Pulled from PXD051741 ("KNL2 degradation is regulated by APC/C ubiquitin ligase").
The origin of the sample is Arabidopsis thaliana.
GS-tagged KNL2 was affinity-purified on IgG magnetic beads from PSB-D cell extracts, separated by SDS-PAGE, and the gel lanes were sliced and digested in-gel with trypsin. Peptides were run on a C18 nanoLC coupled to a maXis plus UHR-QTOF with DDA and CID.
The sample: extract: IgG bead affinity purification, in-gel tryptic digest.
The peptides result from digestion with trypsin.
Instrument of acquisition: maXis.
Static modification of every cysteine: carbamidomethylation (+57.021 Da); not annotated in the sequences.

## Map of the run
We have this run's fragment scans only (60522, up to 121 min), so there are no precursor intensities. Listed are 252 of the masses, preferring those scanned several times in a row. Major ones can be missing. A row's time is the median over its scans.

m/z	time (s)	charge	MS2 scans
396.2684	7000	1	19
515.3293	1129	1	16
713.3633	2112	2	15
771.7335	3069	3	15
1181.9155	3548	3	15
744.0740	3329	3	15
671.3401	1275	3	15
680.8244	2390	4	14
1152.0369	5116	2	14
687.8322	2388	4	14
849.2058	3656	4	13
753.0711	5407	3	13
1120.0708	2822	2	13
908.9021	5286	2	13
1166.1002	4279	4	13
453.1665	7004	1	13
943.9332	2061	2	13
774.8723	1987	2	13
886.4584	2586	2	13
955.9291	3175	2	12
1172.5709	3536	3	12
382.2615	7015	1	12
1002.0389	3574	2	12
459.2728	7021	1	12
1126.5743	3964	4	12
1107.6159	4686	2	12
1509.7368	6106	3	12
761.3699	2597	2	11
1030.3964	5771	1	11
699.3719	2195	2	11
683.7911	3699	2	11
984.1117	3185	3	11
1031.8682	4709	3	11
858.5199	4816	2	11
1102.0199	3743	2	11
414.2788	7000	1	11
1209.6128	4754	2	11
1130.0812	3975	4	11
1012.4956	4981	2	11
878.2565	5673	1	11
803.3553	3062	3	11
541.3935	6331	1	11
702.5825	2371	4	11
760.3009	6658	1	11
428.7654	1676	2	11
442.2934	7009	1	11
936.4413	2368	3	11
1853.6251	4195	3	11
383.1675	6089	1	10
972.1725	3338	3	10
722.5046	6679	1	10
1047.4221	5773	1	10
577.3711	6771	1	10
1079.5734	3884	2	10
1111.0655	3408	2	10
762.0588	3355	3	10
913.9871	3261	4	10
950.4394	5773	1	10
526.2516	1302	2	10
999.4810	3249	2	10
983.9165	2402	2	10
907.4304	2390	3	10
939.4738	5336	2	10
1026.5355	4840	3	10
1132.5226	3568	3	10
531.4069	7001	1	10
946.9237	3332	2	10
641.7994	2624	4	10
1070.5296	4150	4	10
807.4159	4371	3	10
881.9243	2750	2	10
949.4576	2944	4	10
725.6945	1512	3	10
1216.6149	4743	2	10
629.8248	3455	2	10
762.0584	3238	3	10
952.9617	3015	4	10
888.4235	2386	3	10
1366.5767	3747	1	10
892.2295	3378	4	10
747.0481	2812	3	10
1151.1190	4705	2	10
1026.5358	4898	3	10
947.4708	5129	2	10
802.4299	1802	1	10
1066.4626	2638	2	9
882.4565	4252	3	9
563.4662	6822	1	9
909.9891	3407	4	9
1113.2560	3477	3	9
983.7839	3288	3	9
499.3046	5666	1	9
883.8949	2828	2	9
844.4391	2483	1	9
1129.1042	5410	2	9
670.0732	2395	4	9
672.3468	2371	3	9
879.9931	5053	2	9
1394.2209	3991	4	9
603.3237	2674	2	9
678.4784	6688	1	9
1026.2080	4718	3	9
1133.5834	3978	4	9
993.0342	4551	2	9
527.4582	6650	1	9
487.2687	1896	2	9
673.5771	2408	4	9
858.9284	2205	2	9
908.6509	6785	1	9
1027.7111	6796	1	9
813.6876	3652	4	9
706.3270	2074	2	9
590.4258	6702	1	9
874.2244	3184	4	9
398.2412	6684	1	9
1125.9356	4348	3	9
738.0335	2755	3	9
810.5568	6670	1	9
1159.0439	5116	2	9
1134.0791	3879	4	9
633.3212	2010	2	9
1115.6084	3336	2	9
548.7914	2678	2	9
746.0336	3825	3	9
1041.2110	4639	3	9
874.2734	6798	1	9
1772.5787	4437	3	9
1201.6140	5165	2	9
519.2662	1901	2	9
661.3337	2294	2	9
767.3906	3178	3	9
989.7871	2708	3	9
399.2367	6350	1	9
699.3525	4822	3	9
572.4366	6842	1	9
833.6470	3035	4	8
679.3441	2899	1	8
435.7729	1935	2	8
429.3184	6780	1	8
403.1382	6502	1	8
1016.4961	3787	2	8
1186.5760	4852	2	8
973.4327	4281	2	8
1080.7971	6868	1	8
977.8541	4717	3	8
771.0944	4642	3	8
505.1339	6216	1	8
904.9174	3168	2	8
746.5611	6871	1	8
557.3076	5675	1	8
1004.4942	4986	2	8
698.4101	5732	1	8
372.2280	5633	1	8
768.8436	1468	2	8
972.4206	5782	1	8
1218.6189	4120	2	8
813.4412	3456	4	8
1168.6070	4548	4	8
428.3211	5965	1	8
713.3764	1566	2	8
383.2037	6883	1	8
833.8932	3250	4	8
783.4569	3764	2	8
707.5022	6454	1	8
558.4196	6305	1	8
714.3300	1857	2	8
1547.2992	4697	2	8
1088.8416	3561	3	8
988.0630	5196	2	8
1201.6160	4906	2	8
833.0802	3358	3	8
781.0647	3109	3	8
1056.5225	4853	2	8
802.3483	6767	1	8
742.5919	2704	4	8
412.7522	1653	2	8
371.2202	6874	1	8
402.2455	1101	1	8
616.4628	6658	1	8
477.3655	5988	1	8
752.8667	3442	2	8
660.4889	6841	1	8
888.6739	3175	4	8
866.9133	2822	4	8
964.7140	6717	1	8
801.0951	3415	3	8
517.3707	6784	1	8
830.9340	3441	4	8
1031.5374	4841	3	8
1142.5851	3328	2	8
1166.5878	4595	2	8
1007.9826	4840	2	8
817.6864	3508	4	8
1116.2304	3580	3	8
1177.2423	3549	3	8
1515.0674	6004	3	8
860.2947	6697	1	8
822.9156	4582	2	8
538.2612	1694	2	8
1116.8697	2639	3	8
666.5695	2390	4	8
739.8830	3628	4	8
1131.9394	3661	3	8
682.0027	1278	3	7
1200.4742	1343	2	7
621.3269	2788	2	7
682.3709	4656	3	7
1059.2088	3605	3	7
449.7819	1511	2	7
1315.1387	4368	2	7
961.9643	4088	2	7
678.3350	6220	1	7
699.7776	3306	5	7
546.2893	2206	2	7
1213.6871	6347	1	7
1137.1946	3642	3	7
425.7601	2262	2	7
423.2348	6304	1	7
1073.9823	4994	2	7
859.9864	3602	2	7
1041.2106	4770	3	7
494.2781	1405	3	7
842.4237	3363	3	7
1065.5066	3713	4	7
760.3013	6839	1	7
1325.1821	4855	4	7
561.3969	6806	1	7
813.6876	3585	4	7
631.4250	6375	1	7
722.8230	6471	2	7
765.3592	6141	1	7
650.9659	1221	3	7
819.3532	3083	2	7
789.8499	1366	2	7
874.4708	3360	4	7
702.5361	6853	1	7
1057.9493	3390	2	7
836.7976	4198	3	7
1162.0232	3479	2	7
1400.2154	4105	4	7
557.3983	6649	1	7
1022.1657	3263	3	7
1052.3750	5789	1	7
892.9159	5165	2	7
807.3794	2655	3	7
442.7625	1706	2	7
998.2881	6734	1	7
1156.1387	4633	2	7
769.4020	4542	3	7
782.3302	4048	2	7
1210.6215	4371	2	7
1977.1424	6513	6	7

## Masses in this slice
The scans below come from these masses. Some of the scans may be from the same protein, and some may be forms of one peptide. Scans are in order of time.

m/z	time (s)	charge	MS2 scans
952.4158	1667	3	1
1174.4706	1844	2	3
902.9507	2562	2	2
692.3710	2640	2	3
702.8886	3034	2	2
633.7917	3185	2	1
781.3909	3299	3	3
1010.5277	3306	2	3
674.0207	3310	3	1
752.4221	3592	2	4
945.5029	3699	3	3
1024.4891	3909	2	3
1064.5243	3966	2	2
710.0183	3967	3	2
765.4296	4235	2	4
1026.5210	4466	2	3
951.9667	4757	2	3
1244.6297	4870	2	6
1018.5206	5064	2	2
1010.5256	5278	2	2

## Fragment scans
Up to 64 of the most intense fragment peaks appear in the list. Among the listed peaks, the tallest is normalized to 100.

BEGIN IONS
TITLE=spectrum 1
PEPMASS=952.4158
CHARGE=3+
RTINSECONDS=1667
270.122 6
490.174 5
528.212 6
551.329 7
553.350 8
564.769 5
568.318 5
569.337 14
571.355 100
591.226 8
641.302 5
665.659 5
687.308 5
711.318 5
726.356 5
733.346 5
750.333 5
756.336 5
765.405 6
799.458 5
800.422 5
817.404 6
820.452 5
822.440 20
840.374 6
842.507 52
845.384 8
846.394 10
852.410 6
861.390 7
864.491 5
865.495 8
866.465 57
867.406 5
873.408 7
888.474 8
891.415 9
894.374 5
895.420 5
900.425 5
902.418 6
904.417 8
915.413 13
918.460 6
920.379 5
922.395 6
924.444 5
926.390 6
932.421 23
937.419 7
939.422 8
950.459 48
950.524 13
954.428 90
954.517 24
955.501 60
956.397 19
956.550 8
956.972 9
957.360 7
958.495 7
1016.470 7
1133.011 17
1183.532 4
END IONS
Fragment assignments:
mz,ion
733.346,y13++
846.394,y15++
924.444,y17++
1133.011,y21++
1183.532,y22++
490.174,b5
591.226,b6
894.374,b18-H2O++
Sequences that fit:
1. DTSDATSTDNGVPESAEKPVQM(ox)ETDSK: possible

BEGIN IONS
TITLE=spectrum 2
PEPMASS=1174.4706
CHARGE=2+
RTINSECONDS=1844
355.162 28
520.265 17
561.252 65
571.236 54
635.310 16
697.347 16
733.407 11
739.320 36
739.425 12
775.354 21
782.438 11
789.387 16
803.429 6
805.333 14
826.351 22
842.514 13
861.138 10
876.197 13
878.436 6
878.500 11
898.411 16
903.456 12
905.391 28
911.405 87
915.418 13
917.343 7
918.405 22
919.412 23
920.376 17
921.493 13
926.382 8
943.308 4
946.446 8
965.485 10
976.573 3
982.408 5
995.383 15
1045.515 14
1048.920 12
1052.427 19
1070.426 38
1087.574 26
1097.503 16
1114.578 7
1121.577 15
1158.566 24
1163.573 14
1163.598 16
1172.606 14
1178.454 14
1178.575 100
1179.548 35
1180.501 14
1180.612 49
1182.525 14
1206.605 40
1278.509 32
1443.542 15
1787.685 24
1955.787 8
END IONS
Fragment assignments:
mz,ion
561.252,y6
905.391,y9
1278.509,y12
571.236,b5
739.320,b7
826.351,b8
1070.426,b10
1443.542,b13
1787.685,b16
1955.787,b18
1052.427,b10-H2O
355.162,int PEQ
Sequences that fit:
1. SEPEQPASDEPM(ox)ETENPAEGST: probable

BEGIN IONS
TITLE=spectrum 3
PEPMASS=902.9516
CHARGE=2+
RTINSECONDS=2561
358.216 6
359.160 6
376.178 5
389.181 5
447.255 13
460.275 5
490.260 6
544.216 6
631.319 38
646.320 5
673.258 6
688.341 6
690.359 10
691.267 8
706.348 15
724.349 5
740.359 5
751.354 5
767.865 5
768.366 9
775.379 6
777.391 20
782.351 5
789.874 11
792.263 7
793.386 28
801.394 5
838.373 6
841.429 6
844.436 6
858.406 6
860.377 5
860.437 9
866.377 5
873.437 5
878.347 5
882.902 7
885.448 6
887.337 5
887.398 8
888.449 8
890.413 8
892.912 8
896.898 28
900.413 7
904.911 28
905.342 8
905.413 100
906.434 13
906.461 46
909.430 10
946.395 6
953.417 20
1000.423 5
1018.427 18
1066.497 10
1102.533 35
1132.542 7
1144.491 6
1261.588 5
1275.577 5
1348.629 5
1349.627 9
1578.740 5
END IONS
Fragment assignments:
mz,ion
860.437,y7
1132.542,y10
1261.588,y11
1348.629,y12
724.349,y13++
1578.740,y14
789.874,y14++
358.216,b3
Sequences that fit:
1. LIMVSESNAEVNEELK: probable

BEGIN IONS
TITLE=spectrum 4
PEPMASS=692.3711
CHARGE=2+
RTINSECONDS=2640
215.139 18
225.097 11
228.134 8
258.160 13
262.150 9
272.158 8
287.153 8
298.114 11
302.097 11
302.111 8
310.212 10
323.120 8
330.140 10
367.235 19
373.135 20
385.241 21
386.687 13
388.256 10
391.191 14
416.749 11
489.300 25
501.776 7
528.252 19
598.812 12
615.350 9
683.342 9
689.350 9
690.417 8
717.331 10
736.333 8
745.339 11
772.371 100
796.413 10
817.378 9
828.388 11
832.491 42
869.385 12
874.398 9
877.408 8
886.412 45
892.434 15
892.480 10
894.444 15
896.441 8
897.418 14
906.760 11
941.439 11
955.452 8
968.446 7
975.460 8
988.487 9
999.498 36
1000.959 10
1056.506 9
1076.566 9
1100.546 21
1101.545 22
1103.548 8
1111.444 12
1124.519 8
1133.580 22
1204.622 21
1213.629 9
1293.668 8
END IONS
Fragment assignments:
mz,ion
391.191,y3
528.252,y4
772.371,y6
386.687,y6++
886.412,y7
999.498,y8
1100.546,y9
1213.629,y10
385.241,b4
869.385,y7-NH3
598.812,y10-NH3++
367.235,b4-H2O
1101.545,y9 isotope
Sequences that fit:
1. GLLTLNPFHSER: confident

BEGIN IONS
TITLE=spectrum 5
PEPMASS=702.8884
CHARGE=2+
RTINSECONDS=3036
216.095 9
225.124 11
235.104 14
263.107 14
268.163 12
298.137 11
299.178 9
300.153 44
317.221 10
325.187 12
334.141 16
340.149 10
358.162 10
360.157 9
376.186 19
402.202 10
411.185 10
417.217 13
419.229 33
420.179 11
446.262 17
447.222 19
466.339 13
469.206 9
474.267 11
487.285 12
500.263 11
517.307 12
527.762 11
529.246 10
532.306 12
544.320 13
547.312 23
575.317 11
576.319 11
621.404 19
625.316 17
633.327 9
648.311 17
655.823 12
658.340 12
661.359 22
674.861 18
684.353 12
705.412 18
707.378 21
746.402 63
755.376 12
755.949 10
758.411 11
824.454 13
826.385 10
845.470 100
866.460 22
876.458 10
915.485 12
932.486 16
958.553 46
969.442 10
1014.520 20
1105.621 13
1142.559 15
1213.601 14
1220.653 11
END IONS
Fragment assignments:
mz,ion
317.221,y3
446.262,y4
547.312,y5
746.402,y7
845.470,y8
958.553,y9
1105.621,y10
1220.653,y11
300.153,b3
447.222,b4
658.340,y6-NH3
419.229,a4
334.141,int ADF
376.186,int DFL
Sequences that fit:
1. LADFLVAQTEGLK: confident

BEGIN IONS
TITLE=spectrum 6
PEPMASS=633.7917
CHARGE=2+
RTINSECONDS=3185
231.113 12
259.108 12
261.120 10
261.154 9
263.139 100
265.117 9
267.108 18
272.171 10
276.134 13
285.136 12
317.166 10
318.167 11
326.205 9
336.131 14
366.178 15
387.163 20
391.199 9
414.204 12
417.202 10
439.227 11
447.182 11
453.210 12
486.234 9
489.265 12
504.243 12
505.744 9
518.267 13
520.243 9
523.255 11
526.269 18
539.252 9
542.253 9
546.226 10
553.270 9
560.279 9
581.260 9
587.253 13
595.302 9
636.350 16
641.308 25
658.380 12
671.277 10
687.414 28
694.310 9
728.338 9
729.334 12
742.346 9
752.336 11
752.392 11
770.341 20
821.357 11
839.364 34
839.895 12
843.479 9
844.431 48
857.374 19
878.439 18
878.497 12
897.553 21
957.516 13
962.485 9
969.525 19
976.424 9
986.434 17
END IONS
Fragment assignments:
mz,ion
263.139,y2
504.243,b4
641.308,b5
770.341,b6
857.374,b7
259.108,b2-H2O
387.163,b3-H2O
486.234,b4-H2O
752.336,b6-H2O
839.364,b7-H2O
986.434,b8-H2O
542.253,b9-H2O++
742.346,a6
366.178,int VHE
453.210,int VHES
Sequences that fit:
1. EFQVHESFPF: confident

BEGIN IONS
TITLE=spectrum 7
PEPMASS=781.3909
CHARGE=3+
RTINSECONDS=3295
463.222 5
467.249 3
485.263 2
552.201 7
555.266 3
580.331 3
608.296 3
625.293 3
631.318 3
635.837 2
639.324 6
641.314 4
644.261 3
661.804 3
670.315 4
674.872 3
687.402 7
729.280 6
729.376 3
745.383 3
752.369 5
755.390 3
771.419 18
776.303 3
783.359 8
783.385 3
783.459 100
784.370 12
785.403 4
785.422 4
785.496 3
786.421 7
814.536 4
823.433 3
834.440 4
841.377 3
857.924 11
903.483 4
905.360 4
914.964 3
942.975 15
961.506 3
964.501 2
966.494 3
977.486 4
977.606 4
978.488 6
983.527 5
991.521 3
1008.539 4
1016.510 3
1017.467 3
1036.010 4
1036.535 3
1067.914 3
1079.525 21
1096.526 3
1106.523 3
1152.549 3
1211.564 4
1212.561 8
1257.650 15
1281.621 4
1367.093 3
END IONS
Fragment assignments:
mz,ion
463.222,y5
903.483,y9
635.837,y12++
857.924,y16++
942.975,y18++
978.488,y19++
1036.010,y20++
1079.525,y21++
729.376,b8
1016.510,y10-H2O
Sequences that fit:
1. ALSDAGLTVEDVHMVEVIGSGSR: probable

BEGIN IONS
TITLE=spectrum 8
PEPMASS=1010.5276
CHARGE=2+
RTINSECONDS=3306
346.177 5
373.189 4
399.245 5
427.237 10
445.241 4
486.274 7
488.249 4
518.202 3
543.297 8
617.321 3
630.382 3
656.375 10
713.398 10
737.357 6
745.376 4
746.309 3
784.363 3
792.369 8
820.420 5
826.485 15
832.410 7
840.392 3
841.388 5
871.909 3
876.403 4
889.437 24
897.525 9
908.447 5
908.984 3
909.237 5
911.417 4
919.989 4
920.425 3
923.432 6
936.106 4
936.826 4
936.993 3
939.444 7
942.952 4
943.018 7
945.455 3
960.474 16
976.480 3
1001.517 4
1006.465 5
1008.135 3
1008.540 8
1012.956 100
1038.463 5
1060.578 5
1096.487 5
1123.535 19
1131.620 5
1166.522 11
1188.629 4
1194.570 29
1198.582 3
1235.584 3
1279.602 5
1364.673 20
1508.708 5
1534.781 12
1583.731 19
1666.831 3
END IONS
Fragment assignments:
mz,ion
617.321,y5
745.376,y6
832.410,y7
889.437,y8
960.474,y9
1123.535,y10
1194.570,y11
1364.673,y13
1534.781,y15
486.274,b5
543.297,b6
656.375,b7
713.398,b8
826.485,b9
897.525,b10
1060.578,b11
1131.620,b12
1188.629,b13
1001.517,parent-H2O++
373.189,int GAIM
Sequences that fit:
1. IGAIMGLGIAYAGSQNDQIK: confident

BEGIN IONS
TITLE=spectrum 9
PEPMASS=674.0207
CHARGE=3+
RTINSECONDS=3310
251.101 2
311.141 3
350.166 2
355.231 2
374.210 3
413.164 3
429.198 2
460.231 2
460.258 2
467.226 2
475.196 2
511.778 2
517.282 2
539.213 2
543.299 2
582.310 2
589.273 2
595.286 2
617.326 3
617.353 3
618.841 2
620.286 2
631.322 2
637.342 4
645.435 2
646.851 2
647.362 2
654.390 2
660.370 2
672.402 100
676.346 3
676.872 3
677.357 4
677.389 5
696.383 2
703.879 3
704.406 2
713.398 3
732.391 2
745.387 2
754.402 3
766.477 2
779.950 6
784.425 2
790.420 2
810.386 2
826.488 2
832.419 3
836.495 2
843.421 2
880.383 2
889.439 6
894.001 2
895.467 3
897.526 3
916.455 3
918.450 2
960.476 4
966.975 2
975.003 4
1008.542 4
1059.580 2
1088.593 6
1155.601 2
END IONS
Same neutral mass as scan 8, in a different charge state and at about the same time. Shared peaks include scan 8's b8, b9, b10, y5, y6, y7, y8 and y9.
Fragment assignments:
mz,ion
617.326,y5
745.387,y6
832.419,y7
889.439,y8
960.476,y9
355.231,b4
543.299,b6
713.398,b8
826.488,b9
897.526,b10
589.273,y11-NH3++
Sequences that fit:
1. IGAIMGLGIAYAGSQNDQIK: probable

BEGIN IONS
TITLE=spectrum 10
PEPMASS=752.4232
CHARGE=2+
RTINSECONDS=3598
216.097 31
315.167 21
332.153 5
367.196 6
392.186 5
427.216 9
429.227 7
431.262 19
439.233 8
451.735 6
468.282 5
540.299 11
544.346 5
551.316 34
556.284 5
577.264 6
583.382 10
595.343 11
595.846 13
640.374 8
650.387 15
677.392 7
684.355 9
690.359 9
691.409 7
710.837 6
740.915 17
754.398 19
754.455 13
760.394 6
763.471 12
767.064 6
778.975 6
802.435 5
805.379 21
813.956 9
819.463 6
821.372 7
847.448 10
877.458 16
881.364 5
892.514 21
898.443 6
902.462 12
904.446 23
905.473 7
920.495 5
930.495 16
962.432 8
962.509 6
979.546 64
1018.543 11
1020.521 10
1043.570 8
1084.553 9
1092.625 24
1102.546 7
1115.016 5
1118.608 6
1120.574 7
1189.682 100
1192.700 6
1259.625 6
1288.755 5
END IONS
Fragment assignments:
mz,ion
551.316,y5
650.387,y6
763.471,y7
892.514,y8
979.546,y9
1092.625,y10
1189.682,y11
595.343,y11++
1288.755,y12
216.097,b2
315.167,b3
962.509,y9-NH3
427.216,int PLSE
540.299,int PLSEL
595.846,y11++ isotope
Sequences that fit:
1. TNVPLSELVYGALK: confident

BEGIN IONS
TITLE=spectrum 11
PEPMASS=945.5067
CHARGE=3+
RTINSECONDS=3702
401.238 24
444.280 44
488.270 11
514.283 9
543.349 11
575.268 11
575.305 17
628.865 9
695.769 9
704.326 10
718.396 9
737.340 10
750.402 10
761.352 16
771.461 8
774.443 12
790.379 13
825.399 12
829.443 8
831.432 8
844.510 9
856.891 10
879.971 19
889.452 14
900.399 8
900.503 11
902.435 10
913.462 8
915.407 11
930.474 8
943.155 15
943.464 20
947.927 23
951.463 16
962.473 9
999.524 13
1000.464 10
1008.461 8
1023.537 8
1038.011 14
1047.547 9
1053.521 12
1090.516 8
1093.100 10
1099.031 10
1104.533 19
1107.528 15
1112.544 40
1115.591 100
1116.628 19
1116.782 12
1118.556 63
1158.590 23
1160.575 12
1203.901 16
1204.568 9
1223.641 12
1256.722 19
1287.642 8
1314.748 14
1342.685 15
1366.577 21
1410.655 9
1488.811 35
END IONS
Fragment assignments:
mz,ion
444.280,y4
543.349,y5
771.461,y7
900.503,y8
1158.590,y10
1287.642,y11
774.443,b15++
Sequences that fit:
1. LNLHGIVSVESATLLEEEEVEVPVTK: possible

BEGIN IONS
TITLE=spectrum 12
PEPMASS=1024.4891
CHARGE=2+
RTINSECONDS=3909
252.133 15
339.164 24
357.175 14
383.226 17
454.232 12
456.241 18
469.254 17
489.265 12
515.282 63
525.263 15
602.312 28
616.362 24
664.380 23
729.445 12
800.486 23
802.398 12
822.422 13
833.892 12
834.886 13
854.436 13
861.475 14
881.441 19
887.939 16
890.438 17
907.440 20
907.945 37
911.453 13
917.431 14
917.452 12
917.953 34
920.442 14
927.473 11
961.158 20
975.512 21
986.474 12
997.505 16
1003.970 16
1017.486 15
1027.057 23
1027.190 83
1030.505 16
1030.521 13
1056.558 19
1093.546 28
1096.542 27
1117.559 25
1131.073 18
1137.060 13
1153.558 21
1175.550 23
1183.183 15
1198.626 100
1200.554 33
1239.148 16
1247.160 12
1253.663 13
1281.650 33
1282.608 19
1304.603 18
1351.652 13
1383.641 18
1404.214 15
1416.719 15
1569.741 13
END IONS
Fragment assignments:
mz,ion
664.380,y6
1096.542,y10
1153.558,y11
1282.608,y12
1383.641,y13
1569.741,y15
907.440,y17++
907.945,y17++ isotope
Sequences that fit:
1. SFPFSVTEGPDGYPLIHAN: probable

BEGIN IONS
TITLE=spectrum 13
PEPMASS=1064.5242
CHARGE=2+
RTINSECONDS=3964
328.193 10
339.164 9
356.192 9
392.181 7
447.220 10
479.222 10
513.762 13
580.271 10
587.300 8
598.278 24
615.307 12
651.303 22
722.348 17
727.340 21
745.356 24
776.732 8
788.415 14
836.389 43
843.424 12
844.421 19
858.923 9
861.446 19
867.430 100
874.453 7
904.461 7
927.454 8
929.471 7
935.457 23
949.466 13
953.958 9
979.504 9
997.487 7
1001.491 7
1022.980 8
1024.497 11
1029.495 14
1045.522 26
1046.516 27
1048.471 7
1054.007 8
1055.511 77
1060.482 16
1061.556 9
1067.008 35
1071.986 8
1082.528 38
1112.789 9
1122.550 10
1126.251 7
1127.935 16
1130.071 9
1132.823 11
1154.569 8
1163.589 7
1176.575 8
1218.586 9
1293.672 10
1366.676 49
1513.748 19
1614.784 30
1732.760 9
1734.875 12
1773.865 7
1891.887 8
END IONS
Fragment assignments:
mz,ion
447.220,y4
651.303,y6
722.348,y7
836.389,y8
935.457,y9
1082.528,y10
1366.676,y13
1513.748,y14
1614.784,y15
843.424,y16++
356.192,b3
615.307,b6
861.446,b8
1046.516,b10
339.164,b3-NH3
598.278,b6-NH3
745.356,b7-NH3
844.421,b8-NH3
1029.495,b10-NH3
1176.575,b11-NH3
328.193,a3
1055.511,parent-H2O++
Sequences that fit:
1. QNLSATFVNAFVNAGFGQDK: confident

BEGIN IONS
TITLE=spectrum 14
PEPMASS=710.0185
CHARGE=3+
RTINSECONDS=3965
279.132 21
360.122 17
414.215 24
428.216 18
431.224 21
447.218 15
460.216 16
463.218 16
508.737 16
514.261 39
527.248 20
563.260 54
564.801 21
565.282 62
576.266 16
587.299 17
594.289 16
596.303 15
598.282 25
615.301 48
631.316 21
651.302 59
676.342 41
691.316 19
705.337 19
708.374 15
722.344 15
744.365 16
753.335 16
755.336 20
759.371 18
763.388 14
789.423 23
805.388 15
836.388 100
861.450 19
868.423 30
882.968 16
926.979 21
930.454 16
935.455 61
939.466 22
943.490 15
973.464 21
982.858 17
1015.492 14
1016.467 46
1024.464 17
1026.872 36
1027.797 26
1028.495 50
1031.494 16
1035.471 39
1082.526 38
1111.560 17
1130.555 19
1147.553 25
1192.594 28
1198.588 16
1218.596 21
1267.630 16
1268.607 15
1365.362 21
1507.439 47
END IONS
Same neutral mass as scan 13, in a different charge state and at about the same time. Recurring here: that scan's b6, b8, y4, y6, y7, y8, y9 and y10.
Fragment assignments:
mz,ion
447.218,y4
594.289,y5
651.302,y6
722.344,y7
836.388,y8
935.455,y9
1082.526,y10
514.261,b5
615.301,b6
861.450,b8
598.282,b6-NH3
744.365,b7-H2O
Sequences that fit:
1. QNLSATFVNAFVNAGFGQDK: confident

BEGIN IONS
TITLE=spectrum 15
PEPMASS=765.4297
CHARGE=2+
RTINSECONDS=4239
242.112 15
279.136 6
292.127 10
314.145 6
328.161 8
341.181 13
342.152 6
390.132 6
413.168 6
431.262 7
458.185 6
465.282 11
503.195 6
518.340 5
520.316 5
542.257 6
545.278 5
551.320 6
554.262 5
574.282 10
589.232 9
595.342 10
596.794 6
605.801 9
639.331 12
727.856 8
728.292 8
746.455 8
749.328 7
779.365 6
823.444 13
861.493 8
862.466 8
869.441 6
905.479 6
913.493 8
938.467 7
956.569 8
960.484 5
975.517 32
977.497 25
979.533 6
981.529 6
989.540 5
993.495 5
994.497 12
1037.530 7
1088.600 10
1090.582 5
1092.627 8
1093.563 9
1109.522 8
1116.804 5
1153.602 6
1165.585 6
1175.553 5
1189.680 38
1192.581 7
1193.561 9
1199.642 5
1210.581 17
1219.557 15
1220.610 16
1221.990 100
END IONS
Fragment assignments:
mz,ion
1092.627,y10
1189.680,y11
595.342,y11++
242.112,b2
341.181,b3
551.320,b5
979.533,b9
1199.642,b11
862.466,b8-H2O
Sequences that fit:
1. (+26)-TNVPLSELVYGALK: unlikely

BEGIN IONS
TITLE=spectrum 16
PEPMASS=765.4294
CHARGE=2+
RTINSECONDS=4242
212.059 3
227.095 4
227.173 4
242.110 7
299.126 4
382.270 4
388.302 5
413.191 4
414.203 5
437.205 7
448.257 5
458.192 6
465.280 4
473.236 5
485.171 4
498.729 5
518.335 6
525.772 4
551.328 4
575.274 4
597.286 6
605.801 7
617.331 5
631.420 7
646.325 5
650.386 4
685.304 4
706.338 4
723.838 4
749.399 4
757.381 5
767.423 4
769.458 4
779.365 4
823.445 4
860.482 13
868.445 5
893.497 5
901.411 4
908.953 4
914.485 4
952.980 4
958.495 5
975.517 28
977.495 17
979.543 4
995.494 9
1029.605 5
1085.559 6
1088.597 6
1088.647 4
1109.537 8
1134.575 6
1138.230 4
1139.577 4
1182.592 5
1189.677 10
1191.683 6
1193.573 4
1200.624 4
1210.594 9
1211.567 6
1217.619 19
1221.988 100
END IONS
Fragment assignments:
mz,ion
650.386,y6
1189.677,y11
242.110,b2
979.543,b9
1182.592,b11-NH3
Sequences that fit:
1. (+26)-TNVPLSELVYGALK: possible

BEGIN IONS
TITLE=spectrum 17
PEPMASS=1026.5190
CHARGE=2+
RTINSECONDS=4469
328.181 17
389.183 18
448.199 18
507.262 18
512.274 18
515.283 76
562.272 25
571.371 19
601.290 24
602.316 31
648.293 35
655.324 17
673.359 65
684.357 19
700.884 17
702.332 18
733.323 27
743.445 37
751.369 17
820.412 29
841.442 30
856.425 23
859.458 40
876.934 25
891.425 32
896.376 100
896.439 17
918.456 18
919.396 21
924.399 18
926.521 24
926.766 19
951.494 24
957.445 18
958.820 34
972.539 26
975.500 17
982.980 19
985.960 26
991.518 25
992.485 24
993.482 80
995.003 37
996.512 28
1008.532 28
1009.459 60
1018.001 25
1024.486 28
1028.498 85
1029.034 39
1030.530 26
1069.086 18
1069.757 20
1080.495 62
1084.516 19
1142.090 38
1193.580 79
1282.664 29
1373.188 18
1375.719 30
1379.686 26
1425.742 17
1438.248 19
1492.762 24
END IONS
Fragment assignments:
mz,ion
648.293,y6
896.376,y8
1009.459,y9
1080.495,y10
1193.580,y11
1379.686,y13
1492.762,y14
673.359,b6
859.458,b8
972.539,b9
841.442,b8-H2O
1018.001,parent-NH3++
Sequences that fit:
1. M(ox)LADILSVLALTM(ox)SAEGER: probable

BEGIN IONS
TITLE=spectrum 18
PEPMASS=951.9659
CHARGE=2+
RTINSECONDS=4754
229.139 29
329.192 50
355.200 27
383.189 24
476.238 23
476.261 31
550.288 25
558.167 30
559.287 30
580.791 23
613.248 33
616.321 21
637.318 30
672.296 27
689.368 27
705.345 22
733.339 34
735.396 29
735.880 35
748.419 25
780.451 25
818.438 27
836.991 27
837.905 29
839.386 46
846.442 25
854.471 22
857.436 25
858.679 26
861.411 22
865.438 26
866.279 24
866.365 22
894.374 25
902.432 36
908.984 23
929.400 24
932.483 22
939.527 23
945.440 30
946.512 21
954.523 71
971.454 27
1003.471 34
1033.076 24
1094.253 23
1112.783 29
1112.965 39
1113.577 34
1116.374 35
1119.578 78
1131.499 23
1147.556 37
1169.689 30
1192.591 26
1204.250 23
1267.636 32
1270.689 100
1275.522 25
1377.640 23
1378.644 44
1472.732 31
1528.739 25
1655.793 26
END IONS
Fragment assignments:
mz,ion
329.192,y3
476.261,y4
1131.499,y9
1377.640,y11
837.905,y14++
1472.732,y12-H2O
Sequences that fit:
1. DLPSIFVESFEYFPGR: probable

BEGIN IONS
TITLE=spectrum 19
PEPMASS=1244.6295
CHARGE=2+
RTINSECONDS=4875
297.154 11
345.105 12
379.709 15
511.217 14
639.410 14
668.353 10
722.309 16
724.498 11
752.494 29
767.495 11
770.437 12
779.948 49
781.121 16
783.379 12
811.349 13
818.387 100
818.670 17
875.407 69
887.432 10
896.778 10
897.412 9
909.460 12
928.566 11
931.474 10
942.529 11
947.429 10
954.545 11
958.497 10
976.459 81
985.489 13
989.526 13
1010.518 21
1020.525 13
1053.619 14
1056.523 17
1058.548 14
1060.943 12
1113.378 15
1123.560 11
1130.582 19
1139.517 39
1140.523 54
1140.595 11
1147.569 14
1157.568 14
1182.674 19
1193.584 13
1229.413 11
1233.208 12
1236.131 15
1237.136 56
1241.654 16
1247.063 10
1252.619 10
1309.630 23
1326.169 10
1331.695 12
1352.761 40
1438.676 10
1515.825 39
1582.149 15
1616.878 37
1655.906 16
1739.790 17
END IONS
Fragment assignments:
mz,ion
668.353,y5
897.412,y7
1157.568,y9
989.526,y17++
511.217,b4
722.309,b6
1147.569,b10
1331.695,b12
1140.523,y9-NH3
1252.619,y10-H2O
1236.131,parent-NH3++
Sequences that fit:
1. FAEYPNALQIALFLDNMQYVK: probable

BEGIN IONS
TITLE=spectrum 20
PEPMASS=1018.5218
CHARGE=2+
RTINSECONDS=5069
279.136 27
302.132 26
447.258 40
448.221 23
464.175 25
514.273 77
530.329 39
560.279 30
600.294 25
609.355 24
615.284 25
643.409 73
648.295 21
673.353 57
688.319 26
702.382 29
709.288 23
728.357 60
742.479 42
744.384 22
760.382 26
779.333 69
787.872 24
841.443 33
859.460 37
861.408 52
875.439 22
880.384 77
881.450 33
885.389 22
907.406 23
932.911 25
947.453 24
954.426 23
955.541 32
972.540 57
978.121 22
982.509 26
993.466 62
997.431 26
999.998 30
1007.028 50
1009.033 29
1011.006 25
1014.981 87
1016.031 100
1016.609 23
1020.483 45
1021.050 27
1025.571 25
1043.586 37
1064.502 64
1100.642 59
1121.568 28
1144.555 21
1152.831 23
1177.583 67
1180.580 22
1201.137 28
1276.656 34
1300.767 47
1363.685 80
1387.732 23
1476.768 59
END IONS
Against scan 17, this peptide measures about 15.99 Da lighter. Shared peaks include that scan's b6, b8, b9 and y6. Moved by the same mass: that scan's y8 to 880.384, y9 to 993.466, y10 to 1064.502, y11 to 1177.583, y13 to 1363.685.
Fragment assignments:
mz,ion
648.295,y6
779.333,y7
880.384,y8
993.466,y9
1064.502,y10
1177.583,y11
1276.656,y12
1363.685,y13
1476.768,y14
560.279,b5
673.353,b6
760.382,b7
859.460,b8
972.540,b9
1043.586,b10
609.355,b6-CH4SO
841.443,b8-H2O
1025.571,b10-H2O
Sequences that fit:
1. M(ox)LADILSVLALTMSAEGER: confident

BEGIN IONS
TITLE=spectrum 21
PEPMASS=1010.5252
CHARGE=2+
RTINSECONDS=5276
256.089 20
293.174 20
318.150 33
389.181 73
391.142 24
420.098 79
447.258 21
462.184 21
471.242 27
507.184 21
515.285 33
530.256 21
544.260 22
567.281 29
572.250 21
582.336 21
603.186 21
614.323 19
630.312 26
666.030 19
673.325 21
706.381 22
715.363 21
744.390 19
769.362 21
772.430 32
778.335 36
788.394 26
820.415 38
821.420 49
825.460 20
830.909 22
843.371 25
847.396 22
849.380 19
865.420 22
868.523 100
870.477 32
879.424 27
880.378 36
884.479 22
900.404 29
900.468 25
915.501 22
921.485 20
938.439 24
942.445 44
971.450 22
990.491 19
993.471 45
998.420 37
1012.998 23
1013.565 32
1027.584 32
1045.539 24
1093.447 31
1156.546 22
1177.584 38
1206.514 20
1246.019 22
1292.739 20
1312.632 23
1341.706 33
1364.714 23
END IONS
Against scan 20, this peptide measures about 15.99 Da lighter. Shared peaks include scan 20's y8, y9 and y11. Moved by the same mass: scan 20's b7 to 744.390, b10 to 1027.584.
Fragment assignments:
mz,ion
880.378,y8
993.471,y9
1177.584,y11
744.390,b7
1027.584,b10
630.312,y12-NH3++
825.460,b8-H2O
Sequences that fit:
1. MLADILSVLALTMSAEGER: possible

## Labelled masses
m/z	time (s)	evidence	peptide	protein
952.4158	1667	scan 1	DTSDATSTDNGVPESAEKPVQM(ox)ETDSK (uncertain)	a variant or close relative of HSP70-14, if the peptide is right
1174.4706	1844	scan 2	SEPEQPASDEPM(ox)ETENPAEGST	a variant or close relative of HSP70-14
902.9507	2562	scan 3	LIMVSESNAEVNEELK	WIT1
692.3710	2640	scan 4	GLLTLNPFHSER	RPN1B
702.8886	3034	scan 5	LADFLVAQTEGLK	WIT1
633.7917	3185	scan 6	EFQVHESFPF	HSP70-14 (or a close relative)
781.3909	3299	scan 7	ALSDAGLTVEDVHMVEVIGSGSR	HSP70-14
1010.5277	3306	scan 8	IGAIMGLGIAYAGSQNDQIK	RPN1B
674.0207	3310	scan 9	IGAIMGLGIAYAGSQNDQIK	RPN1B
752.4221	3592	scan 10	TNVPLSELVYGALK	HSP70-14 (or a close relative)
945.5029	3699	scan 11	LNLHGIVSVESATLLEEEEVEVPVTK (uncertain)	HSP70-14, if the peptide is right
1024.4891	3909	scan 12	SFPFSVTEGPDGYPLIHAN	a variant or close relative of HSP70-14
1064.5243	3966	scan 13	QNLSATFVNAFVNAGFGQDK	RPN1B
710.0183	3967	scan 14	QNLSATFVNAFVNAGFGQDK	RPN1B
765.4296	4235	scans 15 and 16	(+26)-TNVPLSELVYGALK (only a guess)	HSP70-14 (or a close relative), if the peptide is right
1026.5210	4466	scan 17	M(ox)LADILSVLALTM(ox)SAEGER	RPN1B
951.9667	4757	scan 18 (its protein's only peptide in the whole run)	DLPSIFVESFEYFPGR	hypothetical protein (A0A7G2F3K0) (rests on one peptide)
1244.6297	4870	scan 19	FAEYPNALQIALFLDNMQYVK	RPN1B
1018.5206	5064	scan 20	M(ox)LADILSVLALTMSAEGER	RPN1B
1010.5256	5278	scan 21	MLADILSVLALTMSAEGER (uncertain)	RPN1B, if the peptide is right

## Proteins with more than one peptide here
- Scans 2, 6, 7, 10 and 12: 5 peptides of Heat shock 70 kDa protein 14 (HSP70-14, Q9S7C0) or of its close relatives. Scans 1, 11, 15 and 16 may belong here too.
- Scans 3 and 5: 2 peptides of WPP domain-interacting tail-anchored protein 1 (WIT1, Q8L7E5). These scans cover residues 351-363 and 530-545 of its 703 residues.
- Scans 4, 8, 9, 13, 14, 17, 19 and 20: 5 peptides of 26S proteasome non-ATPase regulatory subunit 2 homolog B (RPN1B, Q6XJG8). These scans cover residues 115-133, 254-274, 368-387, 484-503 and 756-767 of its 891 residues. Scan 21 may belong here too.